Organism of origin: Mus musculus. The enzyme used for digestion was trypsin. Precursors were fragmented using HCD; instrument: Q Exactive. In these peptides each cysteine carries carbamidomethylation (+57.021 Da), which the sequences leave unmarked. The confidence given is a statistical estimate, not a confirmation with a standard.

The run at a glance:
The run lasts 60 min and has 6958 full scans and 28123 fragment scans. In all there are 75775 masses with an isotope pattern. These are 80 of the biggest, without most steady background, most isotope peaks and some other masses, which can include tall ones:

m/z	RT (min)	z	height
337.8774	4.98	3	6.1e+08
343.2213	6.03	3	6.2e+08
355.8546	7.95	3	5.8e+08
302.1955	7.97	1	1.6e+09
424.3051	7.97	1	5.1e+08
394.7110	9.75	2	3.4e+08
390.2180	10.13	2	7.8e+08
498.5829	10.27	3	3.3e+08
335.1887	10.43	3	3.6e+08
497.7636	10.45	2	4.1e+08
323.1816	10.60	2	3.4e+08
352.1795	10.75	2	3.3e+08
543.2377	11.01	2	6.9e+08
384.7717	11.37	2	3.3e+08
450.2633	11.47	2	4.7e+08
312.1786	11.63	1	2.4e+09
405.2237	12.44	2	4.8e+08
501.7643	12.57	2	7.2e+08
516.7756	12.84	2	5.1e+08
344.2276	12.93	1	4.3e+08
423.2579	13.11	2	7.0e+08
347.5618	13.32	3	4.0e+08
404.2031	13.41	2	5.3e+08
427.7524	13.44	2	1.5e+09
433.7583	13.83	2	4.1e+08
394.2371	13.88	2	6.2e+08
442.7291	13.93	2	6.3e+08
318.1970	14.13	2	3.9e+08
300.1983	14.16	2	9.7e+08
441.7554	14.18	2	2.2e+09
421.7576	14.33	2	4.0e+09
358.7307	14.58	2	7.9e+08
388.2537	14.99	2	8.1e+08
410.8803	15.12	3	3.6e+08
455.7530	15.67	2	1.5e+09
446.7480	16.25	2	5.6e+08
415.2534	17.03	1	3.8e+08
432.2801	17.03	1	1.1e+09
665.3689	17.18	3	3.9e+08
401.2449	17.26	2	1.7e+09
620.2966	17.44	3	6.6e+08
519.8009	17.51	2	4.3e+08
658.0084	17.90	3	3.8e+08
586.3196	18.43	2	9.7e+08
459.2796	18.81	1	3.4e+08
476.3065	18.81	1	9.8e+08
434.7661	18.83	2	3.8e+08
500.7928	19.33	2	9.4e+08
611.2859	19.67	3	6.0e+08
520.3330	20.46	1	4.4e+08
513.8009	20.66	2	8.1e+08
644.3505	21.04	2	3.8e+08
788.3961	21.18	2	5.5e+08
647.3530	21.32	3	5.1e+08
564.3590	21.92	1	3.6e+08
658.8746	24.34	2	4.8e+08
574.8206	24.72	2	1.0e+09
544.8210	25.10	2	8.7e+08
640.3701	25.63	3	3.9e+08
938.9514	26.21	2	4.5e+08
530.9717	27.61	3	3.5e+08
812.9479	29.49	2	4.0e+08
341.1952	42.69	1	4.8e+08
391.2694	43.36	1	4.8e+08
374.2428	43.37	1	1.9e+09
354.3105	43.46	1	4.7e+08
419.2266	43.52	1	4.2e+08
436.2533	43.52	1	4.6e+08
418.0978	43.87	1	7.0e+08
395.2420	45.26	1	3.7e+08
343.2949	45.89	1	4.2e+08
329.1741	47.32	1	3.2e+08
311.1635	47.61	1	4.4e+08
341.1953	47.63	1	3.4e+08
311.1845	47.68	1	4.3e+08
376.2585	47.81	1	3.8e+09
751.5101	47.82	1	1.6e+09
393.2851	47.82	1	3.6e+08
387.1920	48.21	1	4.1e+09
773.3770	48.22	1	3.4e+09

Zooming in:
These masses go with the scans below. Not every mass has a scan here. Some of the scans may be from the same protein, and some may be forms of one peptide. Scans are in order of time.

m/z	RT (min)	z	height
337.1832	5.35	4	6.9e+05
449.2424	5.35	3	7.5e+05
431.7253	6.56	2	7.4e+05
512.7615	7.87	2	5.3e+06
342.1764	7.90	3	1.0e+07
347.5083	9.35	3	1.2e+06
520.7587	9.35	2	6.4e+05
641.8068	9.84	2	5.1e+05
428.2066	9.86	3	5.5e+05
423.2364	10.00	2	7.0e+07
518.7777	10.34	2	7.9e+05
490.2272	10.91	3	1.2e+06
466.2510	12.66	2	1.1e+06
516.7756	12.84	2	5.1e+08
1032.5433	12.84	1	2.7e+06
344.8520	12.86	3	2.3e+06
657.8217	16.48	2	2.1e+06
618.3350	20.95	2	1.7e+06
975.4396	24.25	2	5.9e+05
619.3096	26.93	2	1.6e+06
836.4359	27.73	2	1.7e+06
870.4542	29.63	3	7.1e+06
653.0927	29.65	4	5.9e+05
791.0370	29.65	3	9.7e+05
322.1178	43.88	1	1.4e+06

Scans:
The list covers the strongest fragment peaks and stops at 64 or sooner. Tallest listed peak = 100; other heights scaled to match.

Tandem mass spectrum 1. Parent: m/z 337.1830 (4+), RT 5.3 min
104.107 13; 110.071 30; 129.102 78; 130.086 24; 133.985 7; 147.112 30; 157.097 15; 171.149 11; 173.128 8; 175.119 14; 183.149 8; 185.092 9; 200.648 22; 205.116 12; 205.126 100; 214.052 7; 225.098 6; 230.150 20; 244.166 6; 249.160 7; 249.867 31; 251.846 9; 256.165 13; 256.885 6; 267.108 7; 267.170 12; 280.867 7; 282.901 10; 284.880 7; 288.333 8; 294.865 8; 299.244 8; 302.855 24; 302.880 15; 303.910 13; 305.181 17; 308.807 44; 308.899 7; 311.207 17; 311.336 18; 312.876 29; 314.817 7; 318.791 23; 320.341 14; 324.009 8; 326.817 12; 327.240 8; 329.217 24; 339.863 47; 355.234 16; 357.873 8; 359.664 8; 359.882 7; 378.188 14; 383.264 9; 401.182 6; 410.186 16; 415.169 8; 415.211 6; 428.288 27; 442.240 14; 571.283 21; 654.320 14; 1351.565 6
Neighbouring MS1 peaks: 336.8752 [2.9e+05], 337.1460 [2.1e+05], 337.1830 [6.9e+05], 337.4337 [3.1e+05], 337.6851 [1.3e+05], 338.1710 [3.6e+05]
Potential peptides:
1) TKVVVTM[+15.9949]EHSAK, 99%
Matched peaks: y1 at 147.112 | y3 at 305.181 | y4 at 442.240 | y5 at 571.283 | y6++ at 359.664 | y7++ at 410.186 | b2 at 230.150 | b3 at 329.217 | b4 at 428.288 | y1-H2O at 129.102 | y1-NH3 at 130.086 | y6-CH4SO at 654.320 | y7-CH4SO++ at 378.188 | y7-H2O++ at 401.182 | b3-H2O at 311.207 | KVV internal at 327.240 | imm H at 110.071

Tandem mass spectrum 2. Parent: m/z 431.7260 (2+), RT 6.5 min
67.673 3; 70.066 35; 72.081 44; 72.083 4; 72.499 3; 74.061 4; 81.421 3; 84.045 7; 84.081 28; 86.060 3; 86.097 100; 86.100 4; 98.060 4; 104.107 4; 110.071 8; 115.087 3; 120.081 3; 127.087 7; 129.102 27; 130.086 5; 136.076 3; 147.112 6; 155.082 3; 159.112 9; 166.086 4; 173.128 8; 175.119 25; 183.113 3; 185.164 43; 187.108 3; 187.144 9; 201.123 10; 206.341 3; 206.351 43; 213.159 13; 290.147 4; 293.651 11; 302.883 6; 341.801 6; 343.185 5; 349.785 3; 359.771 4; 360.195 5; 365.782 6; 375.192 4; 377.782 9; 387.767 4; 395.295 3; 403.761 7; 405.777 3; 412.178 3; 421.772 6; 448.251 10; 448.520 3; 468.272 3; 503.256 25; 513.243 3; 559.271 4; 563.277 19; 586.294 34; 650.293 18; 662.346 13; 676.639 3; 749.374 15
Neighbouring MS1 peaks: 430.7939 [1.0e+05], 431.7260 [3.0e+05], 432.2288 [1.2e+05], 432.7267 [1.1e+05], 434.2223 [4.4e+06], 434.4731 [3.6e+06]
Potential peptides:
1) LVM[+15.9949]AAAN[+0.9840]R, 98%
Matched peaks: y1 at 175.119 | y2 at 290.147 | y5 at 503.256 | y6 at 650.293 | y7 at 749.374 | y7++ at 375.192 | b2 at 213.159 | b3 at 360.195 | y6-CH4SO at 586.294 | y7-CH4SO++ at 343.185 | a2 at 185.164 | imm V at 72.081 | imm L/I at 86.097

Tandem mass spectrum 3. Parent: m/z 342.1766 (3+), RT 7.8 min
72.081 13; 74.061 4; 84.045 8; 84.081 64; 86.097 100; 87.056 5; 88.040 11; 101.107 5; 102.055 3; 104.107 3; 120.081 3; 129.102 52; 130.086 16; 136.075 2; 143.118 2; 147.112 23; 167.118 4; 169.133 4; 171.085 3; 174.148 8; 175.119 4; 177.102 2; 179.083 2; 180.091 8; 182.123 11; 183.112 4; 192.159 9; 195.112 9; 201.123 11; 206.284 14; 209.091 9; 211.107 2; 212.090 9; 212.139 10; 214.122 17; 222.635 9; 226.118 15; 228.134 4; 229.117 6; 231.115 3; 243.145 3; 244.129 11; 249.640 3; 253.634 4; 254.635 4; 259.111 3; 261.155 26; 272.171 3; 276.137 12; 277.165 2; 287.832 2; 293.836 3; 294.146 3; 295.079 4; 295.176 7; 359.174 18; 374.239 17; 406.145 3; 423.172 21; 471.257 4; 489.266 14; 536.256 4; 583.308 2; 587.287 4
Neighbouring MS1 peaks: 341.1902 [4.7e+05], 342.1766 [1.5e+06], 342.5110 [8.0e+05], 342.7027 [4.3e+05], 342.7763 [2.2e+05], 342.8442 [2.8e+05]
Potential peptides:
1) KM[+15.9949]M[+15.9949]LDLNK, 99%
Matched peaks: y1 at 147.112 | y1++ at 74.061 | y2 at 261.155 | y3 at 374.239 | y4 at 489.266 | b2 at 276.137 | b3 at 423.172 | b3++ at 212.090 | b4 at 536.256 | y1-H2O at 129.102 | y1-NH3 at 130.086 | y2-H2O at 243.145 | y2-NH3 at 244.129 | y4-H2O at 471.257 | b2-CH4SO at 212.139 | b2-NH3 at 259.111 | b3-CH4SO at 359.174 | b3-NH3 at 406.145 | b5-CH4SO at 587.287 | a1 at 101.107 | LD-CO internal at 201.123 | LN internal at 228.134 | LD internal at 229.117 | M[+15.9949]M[+15.9949] internal at 295.079 | imm K-NH3 at 84.081 | imm L/I at 86.097 | imm N at 87.056 | imm D at 88.040

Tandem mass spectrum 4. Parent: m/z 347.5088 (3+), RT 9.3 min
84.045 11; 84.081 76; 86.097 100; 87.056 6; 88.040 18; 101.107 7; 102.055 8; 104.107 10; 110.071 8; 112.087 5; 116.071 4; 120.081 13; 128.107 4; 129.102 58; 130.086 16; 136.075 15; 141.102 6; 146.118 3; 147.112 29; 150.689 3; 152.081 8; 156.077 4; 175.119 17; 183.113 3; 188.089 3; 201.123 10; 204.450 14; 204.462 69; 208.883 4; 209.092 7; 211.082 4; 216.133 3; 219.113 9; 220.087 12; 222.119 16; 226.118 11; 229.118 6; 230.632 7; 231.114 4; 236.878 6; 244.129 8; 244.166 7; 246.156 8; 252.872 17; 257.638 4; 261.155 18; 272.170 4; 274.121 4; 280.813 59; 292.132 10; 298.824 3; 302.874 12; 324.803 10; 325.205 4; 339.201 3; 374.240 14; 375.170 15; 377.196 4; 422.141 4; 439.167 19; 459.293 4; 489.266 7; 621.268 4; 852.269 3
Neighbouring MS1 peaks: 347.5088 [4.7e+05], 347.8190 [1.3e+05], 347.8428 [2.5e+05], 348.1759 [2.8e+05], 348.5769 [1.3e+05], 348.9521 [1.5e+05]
Relative to scan 3, the neutral mass is about 16.00 Da heavier. The peaks in common include that scan's y1, y2, y3 and y4. Shifted by that mass, divided by the ion's charge: that scan's b2 to 292.132, b3 to 439.167, b3++ to 220.087.
Potential peptides:
1) KM[+31.9898]M[+15.9949]LDLNK, 85%
Matched peaks: y1 at 147.112 | y2 at 261.155 | y3 at 374.240 | y4 at 489.266 | b2 at 292.132 | b3 at 439.167 | b3++ at 220.087 | y1-H2O at 129.102 | y1-NH3 at 130.086 | y2-NH3 at 244.129 | b2-H2O at 274.121 | b3-CH4SO at 375.170 | b3-NH3 at 422.141 | b3-H2O++ at 211.082 | a1 at 101.107 | imm K-NH3 at 84.081 | imm L/I at 86.097 | imm N at 87.056 | imm D at 88.040

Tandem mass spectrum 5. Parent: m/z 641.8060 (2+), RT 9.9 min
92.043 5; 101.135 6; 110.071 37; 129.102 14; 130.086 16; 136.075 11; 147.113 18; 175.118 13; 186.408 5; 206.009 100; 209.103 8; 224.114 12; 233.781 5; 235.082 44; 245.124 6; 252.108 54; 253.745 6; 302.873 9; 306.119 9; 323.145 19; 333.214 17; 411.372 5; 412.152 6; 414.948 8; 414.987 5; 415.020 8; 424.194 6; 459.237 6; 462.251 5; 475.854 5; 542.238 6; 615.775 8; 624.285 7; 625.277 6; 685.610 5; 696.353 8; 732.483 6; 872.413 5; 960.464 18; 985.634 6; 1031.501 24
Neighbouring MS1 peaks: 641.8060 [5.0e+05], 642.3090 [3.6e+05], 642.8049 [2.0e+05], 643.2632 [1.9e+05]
Potential peptides:
1) NHATYYAESVK, 99%
Matched peaks: y1 at 147.113 | y3 at 333.214 | y4 at 462.251 | y6 at 696.353 | y8 at 960.464 | y9 at 1031.501 | b2 at 252.108 | b3 at 323.145 | b4 at 424.194 | y1-H2O at 129.102 | y1-NH3 at 130.086 | b2-NH3 at 235.082 | b3-NH3 at 306.119 | a2 at 224.114 | HA internal at 209.103 | imm H at 110.071 | imm Y at 136.075

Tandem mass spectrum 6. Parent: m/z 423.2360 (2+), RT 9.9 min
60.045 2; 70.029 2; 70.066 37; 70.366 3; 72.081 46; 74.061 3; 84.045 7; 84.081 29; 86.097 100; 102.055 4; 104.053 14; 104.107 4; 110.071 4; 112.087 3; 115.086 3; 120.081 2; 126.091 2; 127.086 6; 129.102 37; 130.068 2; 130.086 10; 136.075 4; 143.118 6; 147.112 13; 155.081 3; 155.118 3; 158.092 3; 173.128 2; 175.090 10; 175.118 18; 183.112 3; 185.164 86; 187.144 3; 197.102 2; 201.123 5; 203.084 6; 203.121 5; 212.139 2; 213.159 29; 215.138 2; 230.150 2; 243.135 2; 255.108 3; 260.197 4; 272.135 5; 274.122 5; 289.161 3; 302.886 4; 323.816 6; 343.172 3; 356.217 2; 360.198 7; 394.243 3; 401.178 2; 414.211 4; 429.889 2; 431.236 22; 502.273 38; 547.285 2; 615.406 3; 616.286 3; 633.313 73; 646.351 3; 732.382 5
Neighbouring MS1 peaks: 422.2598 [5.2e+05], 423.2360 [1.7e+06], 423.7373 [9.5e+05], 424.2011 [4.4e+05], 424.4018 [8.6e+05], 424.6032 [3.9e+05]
Against scan 2, the neutral mass is about 16.98 Da lighter. The peaks in common include that scan's b2 and y1. Shifted by that mass: scan 2's y6 to 633.313, y7 to 732.382.
Potential peptides:
1) LVMAAANR, 99%
Matched peaks: y1 at 175.118 | y2 at 289.161 | y3 at 360.198 | y4 at 431.236 | y5 at 502.273 | y6 at 633.313 | y7 at 732.382 | b2 at 213.159 | y1-NH3 at 158.092 | y2-NH3 at 272.135 | y3-NH3 at 343.172 | y4-NH3 at 414.211 | y6-NH3 at 616.286 | a2 at 185.164 | MA-CO internal at 175.090 | MA internal at 203.084 | MAA internal at 274.122 | imm V at 72.081 | imm L/I at 86.097 | imm M at 104.053 | imm R-NH3 at 112.087

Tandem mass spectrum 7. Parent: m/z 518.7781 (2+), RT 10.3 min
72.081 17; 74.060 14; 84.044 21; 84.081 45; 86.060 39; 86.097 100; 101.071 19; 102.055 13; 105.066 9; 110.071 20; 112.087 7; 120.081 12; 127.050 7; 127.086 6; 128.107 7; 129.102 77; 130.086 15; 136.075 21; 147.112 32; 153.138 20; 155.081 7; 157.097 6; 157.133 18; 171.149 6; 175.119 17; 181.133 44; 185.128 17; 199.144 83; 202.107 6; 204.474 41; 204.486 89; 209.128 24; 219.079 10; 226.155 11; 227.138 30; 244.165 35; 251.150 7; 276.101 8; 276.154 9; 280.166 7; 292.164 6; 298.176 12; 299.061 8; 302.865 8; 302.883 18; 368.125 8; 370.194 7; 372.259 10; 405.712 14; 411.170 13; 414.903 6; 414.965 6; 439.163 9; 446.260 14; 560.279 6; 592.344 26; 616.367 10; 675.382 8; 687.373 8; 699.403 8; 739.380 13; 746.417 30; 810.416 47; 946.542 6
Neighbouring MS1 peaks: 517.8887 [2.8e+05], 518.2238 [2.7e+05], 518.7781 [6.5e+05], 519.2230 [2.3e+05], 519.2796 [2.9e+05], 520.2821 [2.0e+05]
Potential peptides:
1) [+42.0106]-ALAM[+15.9949]GYKPK, 70%
Matched peaks: y1 at 147.112 | y2 at 244.165 | y3 at 372.259 | y5 at 592.344 | y6 at 739.380 | y6++ at 370.194 | y7 at 810.416 | y7++ at 405.712 | b2 at 227.138 | b3 at 298.176 | y1-H2O at 129.102 | y1-NH3 at 130.086 | y2-H2O at 226.155 | y6-CH4SO at 675.382 | y7-CH4SO at 746.417 | b2-H2O at 209.128 | b3-H2O at 280.166 | a1 at 86.060 | a2 at 199.144 | LA-CO internal at 157.133 | LA internal at 185.128 | AM[+15.9949] internal at 219.079 | AM[+15.9949]G internal at 276.101 | YK internal at 292.164 | M[+15.9949]GY internal at 368.125 | AM[+15.9949]GY internal at 439.163 | imm K-NH3 at 84.081 | imm L/I at 86.097 | imm Y at 136.075

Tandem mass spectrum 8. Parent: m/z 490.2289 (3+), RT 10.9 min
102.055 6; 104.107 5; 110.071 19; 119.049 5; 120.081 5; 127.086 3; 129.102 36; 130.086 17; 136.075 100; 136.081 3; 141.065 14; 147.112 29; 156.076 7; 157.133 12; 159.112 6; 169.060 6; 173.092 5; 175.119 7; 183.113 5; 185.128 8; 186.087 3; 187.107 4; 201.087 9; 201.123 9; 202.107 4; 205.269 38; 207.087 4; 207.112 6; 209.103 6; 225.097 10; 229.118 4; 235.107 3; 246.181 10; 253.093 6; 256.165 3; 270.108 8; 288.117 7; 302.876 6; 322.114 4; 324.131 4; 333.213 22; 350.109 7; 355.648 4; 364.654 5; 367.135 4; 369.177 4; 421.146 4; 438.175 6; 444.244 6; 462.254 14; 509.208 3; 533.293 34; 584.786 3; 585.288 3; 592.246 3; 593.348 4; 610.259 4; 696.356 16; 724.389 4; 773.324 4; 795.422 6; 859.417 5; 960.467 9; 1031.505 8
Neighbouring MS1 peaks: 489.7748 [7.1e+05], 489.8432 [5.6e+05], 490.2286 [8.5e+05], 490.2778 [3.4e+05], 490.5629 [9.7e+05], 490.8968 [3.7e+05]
Against scan 5, this peptide measures about 186.07 Da heavier. The peaks in common include that scan's y1, y3, y4, y6, y8 and y9. Moved by the same mass: that scan's b2 to 438.175 (b4 here), b3 to 509.208 (b5 here), b4 to 610.259 (b6 here).
Potential peptides:
1) ANN[+0.9840]HATYYAESVK, 85%
2) AN[+0.9840]NHATYYAESVK, 10%
The doubt is over which residue is modified.
Matched peaks for the first candidate: y1 at 147.112 | y2 at 246.181 | y3 at 333.213 | y4 at 462.254 | y5 at 533.293 | y6 at 696.356 | y7 at 859.417 | y8 at 960.467 | y9 at 1031.505 | y10++ at 584.786 | b2 at 186.087 | b4 at 438.175 | b5 at 509.208 | b6 at 610.259 | b7 at 773.324 | y1-H2O at 129.102 | y1-NH3 at 130.086 | y4-H2O at 444.244 | b2-NH3 at 169.060 | b4-NH3 at 421.146 | b6-H2O at 592.246 | SV-CO internal at 159.112 | AT internal at 173.092 | SV internal at 187.107 | AE internal at 201.087 | YA-CO internal at 207.112 | HA internal at 209.103 | N[+0.9840]H-CO internal at 225.097 | YA internal at 235.107 | N[+0.9840]H internal at 253.093 | AES-H2O internal at 270.108 | AES internal at 288.117 | N[+0.9840]HA internal at 324.131 | NN[+0.9840]H internal at 367.135 | imm E at 102.055 | imm H at 110.071 | imm Y at 136.075 | y10++ 13C at 585.288

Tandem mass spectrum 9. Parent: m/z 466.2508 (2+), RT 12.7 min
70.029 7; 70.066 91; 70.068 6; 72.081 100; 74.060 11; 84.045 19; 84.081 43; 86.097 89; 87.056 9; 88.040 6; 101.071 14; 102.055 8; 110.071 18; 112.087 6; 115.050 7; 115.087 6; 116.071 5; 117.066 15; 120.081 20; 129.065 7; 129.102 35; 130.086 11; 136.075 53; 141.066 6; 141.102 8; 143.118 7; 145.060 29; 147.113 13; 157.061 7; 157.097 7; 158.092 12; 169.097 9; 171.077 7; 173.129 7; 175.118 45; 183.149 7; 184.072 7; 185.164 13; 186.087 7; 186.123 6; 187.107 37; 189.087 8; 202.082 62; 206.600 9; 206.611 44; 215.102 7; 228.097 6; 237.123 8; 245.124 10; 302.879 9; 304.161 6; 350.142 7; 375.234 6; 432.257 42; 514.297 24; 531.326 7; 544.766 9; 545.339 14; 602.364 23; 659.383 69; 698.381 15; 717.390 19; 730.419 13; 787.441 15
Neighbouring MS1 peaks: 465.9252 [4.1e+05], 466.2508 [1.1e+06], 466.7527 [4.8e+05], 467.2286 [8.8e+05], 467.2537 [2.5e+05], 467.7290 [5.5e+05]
Potential peptides:
1) SGGAGGLGSLR, 99%
Matched peaks: y1 at 175.118 | y3 at 375.234 | y4 at 432.257 | y5 at 545.339 | y6 at 602.364 | y7 at 659.383 | y8 at 730.419 | y9 at 787.441 | b2 at 145.060 | b3 at 202.082 | y1-NH3 at 158.092 | b3-H2O at 184.072 | a2 at 117.066 | GGA internal at 186.087 | imm L/I at 86.097 | imm R-NH3 at 112.087

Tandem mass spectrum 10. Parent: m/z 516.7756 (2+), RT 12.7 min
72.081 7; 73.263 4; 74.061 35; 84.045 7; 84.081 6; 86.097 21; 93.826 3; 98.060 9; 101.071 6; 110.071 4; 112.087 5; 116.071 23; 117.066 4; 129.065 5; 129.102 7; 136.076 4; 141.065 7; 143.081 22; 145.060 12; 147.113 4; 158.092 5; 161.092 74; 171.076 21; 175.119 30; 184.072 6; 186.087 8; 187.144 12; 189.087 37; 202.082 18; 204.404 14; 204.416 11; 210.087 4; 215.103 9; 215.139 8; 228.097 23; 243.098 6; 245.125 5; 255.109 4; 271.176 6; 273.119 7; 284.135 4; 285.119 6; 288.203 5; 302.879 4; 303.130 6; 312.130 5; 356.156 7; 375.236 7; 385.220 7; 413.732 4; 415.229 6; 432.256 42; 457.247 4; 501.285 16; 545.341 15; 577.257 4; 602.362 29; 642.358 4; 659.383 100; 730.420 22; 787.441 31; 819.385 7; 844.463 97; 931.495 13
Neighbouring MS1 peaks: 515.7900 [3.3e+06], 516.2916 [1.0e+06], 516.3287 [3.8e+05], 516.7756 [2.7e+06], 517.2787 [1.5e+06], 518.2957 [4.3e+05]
Relative to scan 9, the neutral mass is about 101.05 Da heavier. The peaks in common include scan 9's y1, y3, y4, y5, y6, y7, y8 and y9. Shifted by that mass: that scan's b3 to 303.130 (b4 here).
Potential peptides:
1) TSGGAGGLGSLR, 99%
Matched peaks: y1 at 175.119 | y2 at 288.203 | y3 at 375.236 | y4 at 432.256 | y5 at 545.341 | y6 at 602.362 | y7 at 659.383 | y8 at 730.420 | y9 at 787.441 | y10 at 844.463 | y11 at 931.495 | b2 at 189.087 | b4 at 303.130 | y1-NH3 at 158.092 | y2-NH3 at 271.176 | y4-NH3 at 415.229 | y7-NH3 at 642.358 | y9-H2O++ at 385.220 | y10-H2O++ at 413.732 | y11-H2O++ at 457.247 | b2-H2O at 171.076 | b3-H2O at 228.097 | b4-H2O at 285.119 | b5-H2O at 356.156 | a1 at 74.061 | a2 at 161.092 | GA-CO internal at 101.071 | SG-CO internal at 117.066 | GA internal at 129.065 | SG internal at 145.060 | SGG-H2O internal at 184.072 | GGA internal at 186.087 | SGG internal at 202.082 | SGGA internal at 273.119 | imm L/I at 86.097 | imm R-NH3 at 112.087

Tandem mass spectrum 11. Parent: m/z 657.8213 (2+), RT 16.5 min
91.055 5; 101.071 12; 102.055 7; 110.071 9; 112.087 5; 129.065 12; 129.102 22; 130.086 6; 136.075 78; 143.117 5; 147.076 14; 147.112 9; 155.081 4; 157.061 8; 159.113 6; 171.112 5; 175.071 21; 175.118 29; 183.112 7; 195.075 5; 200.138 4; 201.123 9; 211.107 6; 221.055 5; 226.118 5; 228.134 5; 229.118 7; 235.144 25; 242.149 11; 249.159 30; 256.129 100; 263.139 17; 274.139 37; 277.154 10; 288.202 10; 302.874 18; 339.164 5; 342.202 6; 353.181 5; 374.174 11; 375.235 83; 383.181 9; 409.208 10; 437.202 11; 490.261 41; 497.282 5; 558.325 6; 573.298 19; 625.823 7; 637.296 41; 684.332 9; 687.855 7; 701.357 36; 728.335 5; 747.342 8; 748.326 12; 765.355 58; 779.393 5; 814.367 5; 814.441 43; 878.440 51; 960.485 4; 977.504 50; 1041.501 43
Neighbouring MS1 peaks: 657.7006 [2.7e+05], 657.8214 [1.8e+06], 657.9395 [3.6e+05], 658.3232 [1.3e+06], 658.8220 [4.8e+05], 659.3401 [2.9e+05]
Potential peptides:
1) SSVYLQM[+15.9949]N[+0.9840]SLR, 99%
Matched peaks: y1 at 175.118 | y2 at 288.202 | y3 at 375.235 | y4 at 490.261 | y5 at 637.296 | y6 at 765.355 | y6++ at 383.181 | y7 at 878.440 | y8 at 1041.501 | b2 at 175.071 | b3 at 274.139 | b4 at 437.202 | y5-CH4SO at 573.298 | y6-CH4SO at 701.357 | y6-H2O at 747.342 | y6-NH3 at 748.326 | y6-H2O++ at 374.174 | y7-CH4SO at 814.441 | y8-CH4SO at 977.504 | b2-H2O at 157.061 | b3-H2O at 256.129 | a2 at 147.076 | a4 at 409.208 | prec-CH4SO++ at 625.823 | SL-H2O internal at 183.112 | SL internal at 201.123 | VY-CO internal at 235.144 | LQ internal at 242.149 | YL-CO internal at 249.159 | VY internal at 263.139 | YL internal at 277.154 | imm Q at 101.071 | imm R-NH3 at 112.087 | imm Y at 136.075

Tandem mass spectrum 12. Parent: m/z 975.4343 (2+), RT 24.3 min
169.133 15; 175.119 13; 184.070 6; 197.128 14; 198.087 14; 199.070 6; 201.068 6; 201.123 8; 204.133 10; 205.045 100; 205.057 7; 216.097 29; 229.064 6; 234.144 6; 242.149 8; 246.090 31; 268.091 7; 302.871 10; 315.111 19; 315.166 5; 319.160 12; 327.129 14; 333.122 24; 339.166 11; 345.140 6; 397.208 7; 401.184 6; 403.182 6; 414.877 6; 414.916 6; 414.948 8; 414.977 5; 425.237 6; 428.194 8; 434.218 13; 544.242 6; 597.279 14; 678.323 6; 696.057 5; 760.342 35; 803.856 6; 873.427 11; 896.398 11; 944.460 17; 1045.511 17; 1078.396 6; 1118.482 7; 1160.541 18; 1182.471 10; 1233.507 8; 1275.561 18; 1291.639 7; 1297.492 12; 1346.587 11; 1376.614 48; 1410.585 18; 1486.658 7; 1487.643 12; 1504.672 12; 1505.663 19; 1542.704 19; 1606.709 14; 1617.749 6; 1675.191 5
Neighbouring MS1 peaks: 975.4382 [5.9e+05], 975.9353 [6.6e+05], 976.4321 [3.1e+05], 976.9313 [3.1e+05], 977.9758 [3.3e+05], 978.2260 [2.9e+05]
Potential peptides: none found

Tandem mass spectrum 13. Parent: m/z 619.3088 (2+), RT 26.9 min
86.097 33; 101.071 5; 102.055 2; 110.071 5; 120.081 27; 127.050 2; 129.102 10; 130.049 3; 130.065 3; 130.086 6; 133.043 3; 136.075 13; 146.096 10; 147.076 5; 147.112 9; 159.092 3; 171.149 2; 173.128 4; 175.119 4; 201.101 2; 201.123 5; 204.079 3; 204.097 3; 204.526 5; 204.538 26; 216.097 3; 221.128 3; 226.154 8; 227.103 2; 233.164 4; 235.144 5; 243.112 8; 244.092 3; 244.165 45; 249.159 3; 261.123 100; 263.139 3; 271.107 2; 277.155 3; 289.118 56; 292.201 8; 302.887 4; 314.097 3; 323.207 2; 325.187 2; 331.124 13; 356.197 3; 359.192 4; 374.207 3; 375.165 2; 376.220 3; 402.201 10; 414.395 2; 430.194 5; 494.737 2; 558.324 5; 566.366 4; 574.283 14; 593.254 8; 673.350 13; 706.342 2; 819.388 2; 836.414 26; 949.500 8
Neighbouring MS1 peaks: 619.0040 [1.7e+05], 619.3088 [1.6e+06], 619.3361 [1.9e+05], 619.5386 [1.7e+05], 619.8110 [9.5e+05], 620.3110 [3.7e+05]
Potential peptides:
1) [+26.0157]-DFIYVSQDPK, 85%
Matched peaks: y1 at 147.112 | y2 at 244.165 | y3 at 359.192 | y5 at 574.283 | y6 at 673.350 | y7 at 836.414 | y8 at 949.500 | b2 at 289.118 | b3 at 402.201 | y1-H2O at 129.102 | y1-NH3 at 130.086 | y2-H2O at 226.154 | y7-NH3 at 819.388 | b2-H2O at 271.107 | a2 at 261.123 | a3 at 374.207 | SQ internal at 216.097 | YV-CO internal at 235.144 | QD internal at 244.092 | IY-CO internal at 249.159 | YV internal at 263.139 | IY internal at 277.155 | SQD internal at 331.124 | IYV internal at 376.220 | VSQD internal at 430.194 | imm L/I at 86.097 | imm Q at 101.071 | imm F at 120.081 | imm Y at 136.075

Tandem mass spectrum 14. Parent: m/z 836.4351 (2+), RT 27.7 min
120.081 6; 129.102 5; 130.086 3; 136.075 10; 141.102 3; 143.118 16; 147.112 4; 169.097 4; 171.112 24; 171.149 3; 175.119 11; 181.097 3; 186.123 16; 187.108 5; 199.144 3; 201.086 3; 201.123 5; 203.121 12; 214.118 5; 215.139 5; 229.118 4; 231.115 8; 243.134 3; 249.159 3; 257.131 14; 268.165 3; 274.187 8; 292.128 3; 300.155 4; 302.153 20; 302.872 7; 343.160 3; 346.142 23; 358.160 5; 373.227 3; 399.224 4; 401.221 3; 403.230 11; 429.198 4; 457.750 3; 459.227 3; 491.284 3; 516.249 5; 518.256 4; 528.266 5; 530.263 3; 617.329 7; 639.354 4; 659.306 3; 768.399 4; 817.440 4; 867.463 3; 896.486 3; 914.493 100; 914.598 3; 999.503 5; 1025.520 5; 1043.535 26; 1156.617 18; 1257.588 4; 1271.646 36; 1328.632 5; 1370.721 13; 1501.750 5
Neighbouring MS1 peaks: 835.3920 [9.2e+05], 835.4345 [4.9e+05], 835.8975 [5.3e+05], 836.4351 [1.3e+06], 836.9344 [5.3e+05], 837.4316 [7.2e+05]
Potential peptides:
1) AVMVDLEPTVVDEVR, 99%
Matched peaks: y1 at 175.119 | y2 at 274.187 | y3 at 403.230 | y4 at 518.256 | y5 at 617.329 | y7 at 817.440 | y8 at 914.493 | y8++ at 457.750 | y9 at 1043.535 | y10 at 1156.617 | y11 at 1271.646 | y12 at 1370.721 | y13 at 1501.750 | b2 at 171.112 | b3 at 302.153 | b4 at 401.221 | b5 at 516.249 | y8-H2O at 896.486 | y9-H2O at 1025.520 | a2 at 143.118 | a4 at 373.227 | VV-CO internal at 171.149 | VV internal at 199.144 | TV internal at 201.123 | VM-CO internal at 203.121 | LE-CO internal at 215.139 | DL internal at 229.118 | VM internal at 231.115 | LE internal at 243.134 | MVD internal at 346.142 | DLE internal at 358.160 | MVDL internal at 459.227

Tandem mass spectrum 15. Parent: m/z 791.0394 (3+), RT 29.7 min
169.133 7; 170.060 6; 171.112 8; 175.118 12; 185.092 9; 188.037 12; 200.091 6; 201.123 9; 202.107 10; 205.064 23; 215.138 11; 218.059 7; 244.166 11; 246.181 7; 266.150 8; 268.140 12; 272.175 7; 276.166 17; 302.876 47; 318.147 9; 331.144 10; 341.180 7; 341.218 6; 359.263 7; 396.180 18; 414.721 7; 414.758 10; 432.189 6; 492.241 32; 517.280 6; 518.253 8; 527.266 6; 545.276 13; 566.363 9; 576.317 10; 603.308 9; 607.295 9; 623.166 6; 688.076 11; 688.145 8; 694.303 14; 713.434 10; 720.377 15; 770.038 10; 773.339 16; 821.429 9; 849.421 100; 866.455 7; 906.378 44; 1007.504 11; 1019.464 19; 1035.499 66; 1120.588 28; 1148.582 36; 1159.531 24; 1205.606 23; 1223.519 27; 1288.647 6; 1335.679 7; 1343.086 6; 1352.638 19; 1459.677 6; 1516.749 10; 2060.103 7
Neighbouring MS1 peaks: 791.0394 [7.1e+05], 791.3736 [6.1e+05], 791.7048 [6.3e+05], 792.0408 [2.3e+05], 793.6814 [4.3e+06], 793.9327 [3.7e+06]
Potential peptides:
1) [-17.0265]-QRPGQGLEWIGM[+15.9949]IDPSDSETR, 99%
Matched peaks: y1 at 175.118 | y2 at 276.166 | y4 at 492.241 | y6 at 694.303 | y7++ at 396.180 | y8 at 906.378 | y9 at 1019.464 | y11 at 1223.519 | b2 at 268.140 | b6 at 607.295 | b7 at 720.377 | b8 at 849.421 | b9 at 1035.499 | b9++ at 518.253 | b10 at 1148.582 | b11 at 1205.606 | b11++ at 603.308 | b12 at 1352.638 | y7-H2O at 773.339 | b12-CH4SO at 1288.647 | b14-CH4SO at 1516.749 | a8 at 821.429 | a9 at 1007.504 | a10 at 1120.588 | GL internal at 171.112 | PS internal at 185.092 | GM[+15.9949] internal at 205.064 | IGM[+15.9949] internal at 318.147

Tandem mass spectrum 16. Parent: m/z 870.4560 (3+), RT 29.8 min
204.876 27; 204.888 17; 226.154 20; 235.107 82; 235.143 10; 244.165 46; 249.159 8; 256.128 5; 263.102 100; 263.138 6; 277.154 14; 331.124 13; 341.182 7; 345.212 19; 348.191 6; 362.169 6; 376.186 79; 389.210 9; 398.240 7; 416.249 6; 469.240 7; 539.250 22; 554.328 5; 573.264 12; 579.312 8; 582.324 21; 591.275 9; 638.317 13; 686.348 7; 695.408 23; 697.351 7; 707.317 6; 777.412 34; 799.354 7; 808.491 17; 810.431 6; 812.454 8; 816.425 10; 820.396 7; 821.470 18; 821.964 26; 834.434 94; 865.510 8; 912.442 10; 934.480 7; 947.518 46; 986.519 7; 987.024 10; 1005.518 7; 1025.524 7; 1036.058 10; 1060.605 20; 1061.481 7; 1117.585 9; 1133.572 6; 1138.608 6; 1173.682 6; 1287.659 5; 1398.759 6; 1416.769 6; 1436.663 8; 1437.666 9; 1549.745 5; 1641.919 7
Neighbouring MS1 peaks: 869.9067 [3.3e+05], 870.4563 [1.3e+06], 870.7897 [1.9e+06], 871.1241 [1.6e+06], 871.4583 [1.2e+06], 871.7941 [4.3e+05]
Potential peptides:
1) DFIYVSQDPKDQLLLGPTYATPK, 99%
Matched peaks: y2 at 244.165 | y3 at 345.212 | y4 at 416.249 | y5 at 579.312 | y7 at 777.412 | y7++ at 389.210 | y8 at 834.434 | y9 at 947.518 | y10 at 1060.605 | y11 at 1173.682 | y13 at 1416.769 | y15 at 1641.919 | y18++ at 986.519 | y19++ at 1036.058 | y20++ at 1117.585 | b2 at 263.102 | b3 at 376.186 | b4 at 539.250 | b5 at 638.317 | b12 at 1436.663 | b13 at 1549.745 | y2-H2O at 226.154 | y4-H2O at 398.240 | y8-H2O at 816.425 | y13-H2O at 1398.759 | y15-H2O++ at 812.454 | a2 at 235.107 | a3 at 348.191 | YV-CO internal at 235.143 | IY-CO internal at 249.159 | GPT internal at 256.128 | YV internal at 263.138 | IY internal at 277.154 | SQD internal at 331.124 | DPK internal at 341.182 | PTY internal at 362.169 | QDPK internal at 469.240 | PKDQL internal at 582.324 | PKDQLL internal at 695.408 | y18++ 13C at 987.024 | b12 13C at 1437.666

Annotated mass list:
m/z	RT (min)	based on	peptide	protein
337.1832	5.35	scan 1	TKVVVTM[+15.9949]EHSAK	Oxct1
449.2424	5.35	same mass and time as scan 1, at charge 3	TKVVVTM[+15.9949]EHSAK	Oxct1
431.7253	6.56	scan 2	LVM[+15.9949]AAAN[+0.9840]R	Hadhb
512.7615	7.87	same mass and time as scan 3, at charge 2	KM[+15.9949]M[+15.9949]LDLNK	Hadhb
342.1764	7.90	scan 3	KM[+15.9949]M[+15.9949]LDLNK	Hadhb
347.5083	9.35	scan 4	KM[+31.9898]M[+15.9949]LDLNK	Hadhb
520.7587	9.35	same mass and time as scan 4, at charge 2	KM[+31.9898]M[+15.9949]LDLNK	Hadhb
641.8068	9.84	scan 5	NHATYYAESVK	Ighv6-6
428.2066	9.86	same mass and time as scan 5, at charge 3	NHATYYAESVK	Ighv6-6
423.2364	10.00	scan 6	LVMAAANR	Hadhb
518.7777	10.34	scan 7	[+42.0106]-ALAM[+15.9949]GYKPK (uncertain)	Hadhb, if the peptide is right
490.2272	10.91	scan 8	ANN[+0.9840]HATYYAESVK (site uncertain)	Ighv6-6
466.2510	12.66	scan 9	SGGAGGLGSLR	Des
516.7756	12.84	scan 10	TSGGAGGLGSLR	Des
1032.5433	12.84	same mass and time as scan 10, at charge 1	TSGGAGGLGSLR	Des
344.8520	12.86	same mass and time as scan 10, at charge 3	TSGGAGGLGSLR	Des
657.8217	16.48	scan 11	SSVYLQM[+15.9949]N[+0.9840]SLR	Ighv6-6
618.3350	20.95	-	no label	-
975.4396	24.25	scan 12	no label	-
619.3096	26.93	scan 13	[+26.0157]-DFIYVSQDPK	Hadhb
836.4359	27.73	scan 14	AVMVDLEPTVVDEVR	Tuba8
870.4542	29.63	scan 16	DFIYVSQDPKDQLLLGPTYATPK	Hadhb
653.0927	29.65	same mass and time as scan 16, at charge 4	DFIYVSQDPKDQLLLGPTYATPK	Hadhb
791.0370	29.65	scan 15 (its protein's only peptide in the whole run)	[-17.0265]-QRPGQGLEWIGM[+15.9949]IDPSDSETR	IgG1 heavy chain VDJ region (X5J5F7) (rests on one peptide)
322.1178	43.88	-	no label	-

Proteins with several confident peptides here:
- Scans 2, 3, 4, 6, 13 and 16: 4 peptides of Trifunctional enzyme subunit beta, mitochondrial (Hadhb, Q99JY0). These scans cover residues 182-189, 340-362 and 438-445 of its 475 residues. Scan 7 may belong here too.
- Scans 5, 8 and 11: 3 peptides of Immunoglobulin heavy variable 6-6 (Ighv6-6, A0A075B5T3). These scans cover residues 74-86 and 98-108 of its 119 residues.
- Scans 9 and 10: 2 peptides of Desmin (Des, P31001). These scans cover residues 59-70 of its 469 residues.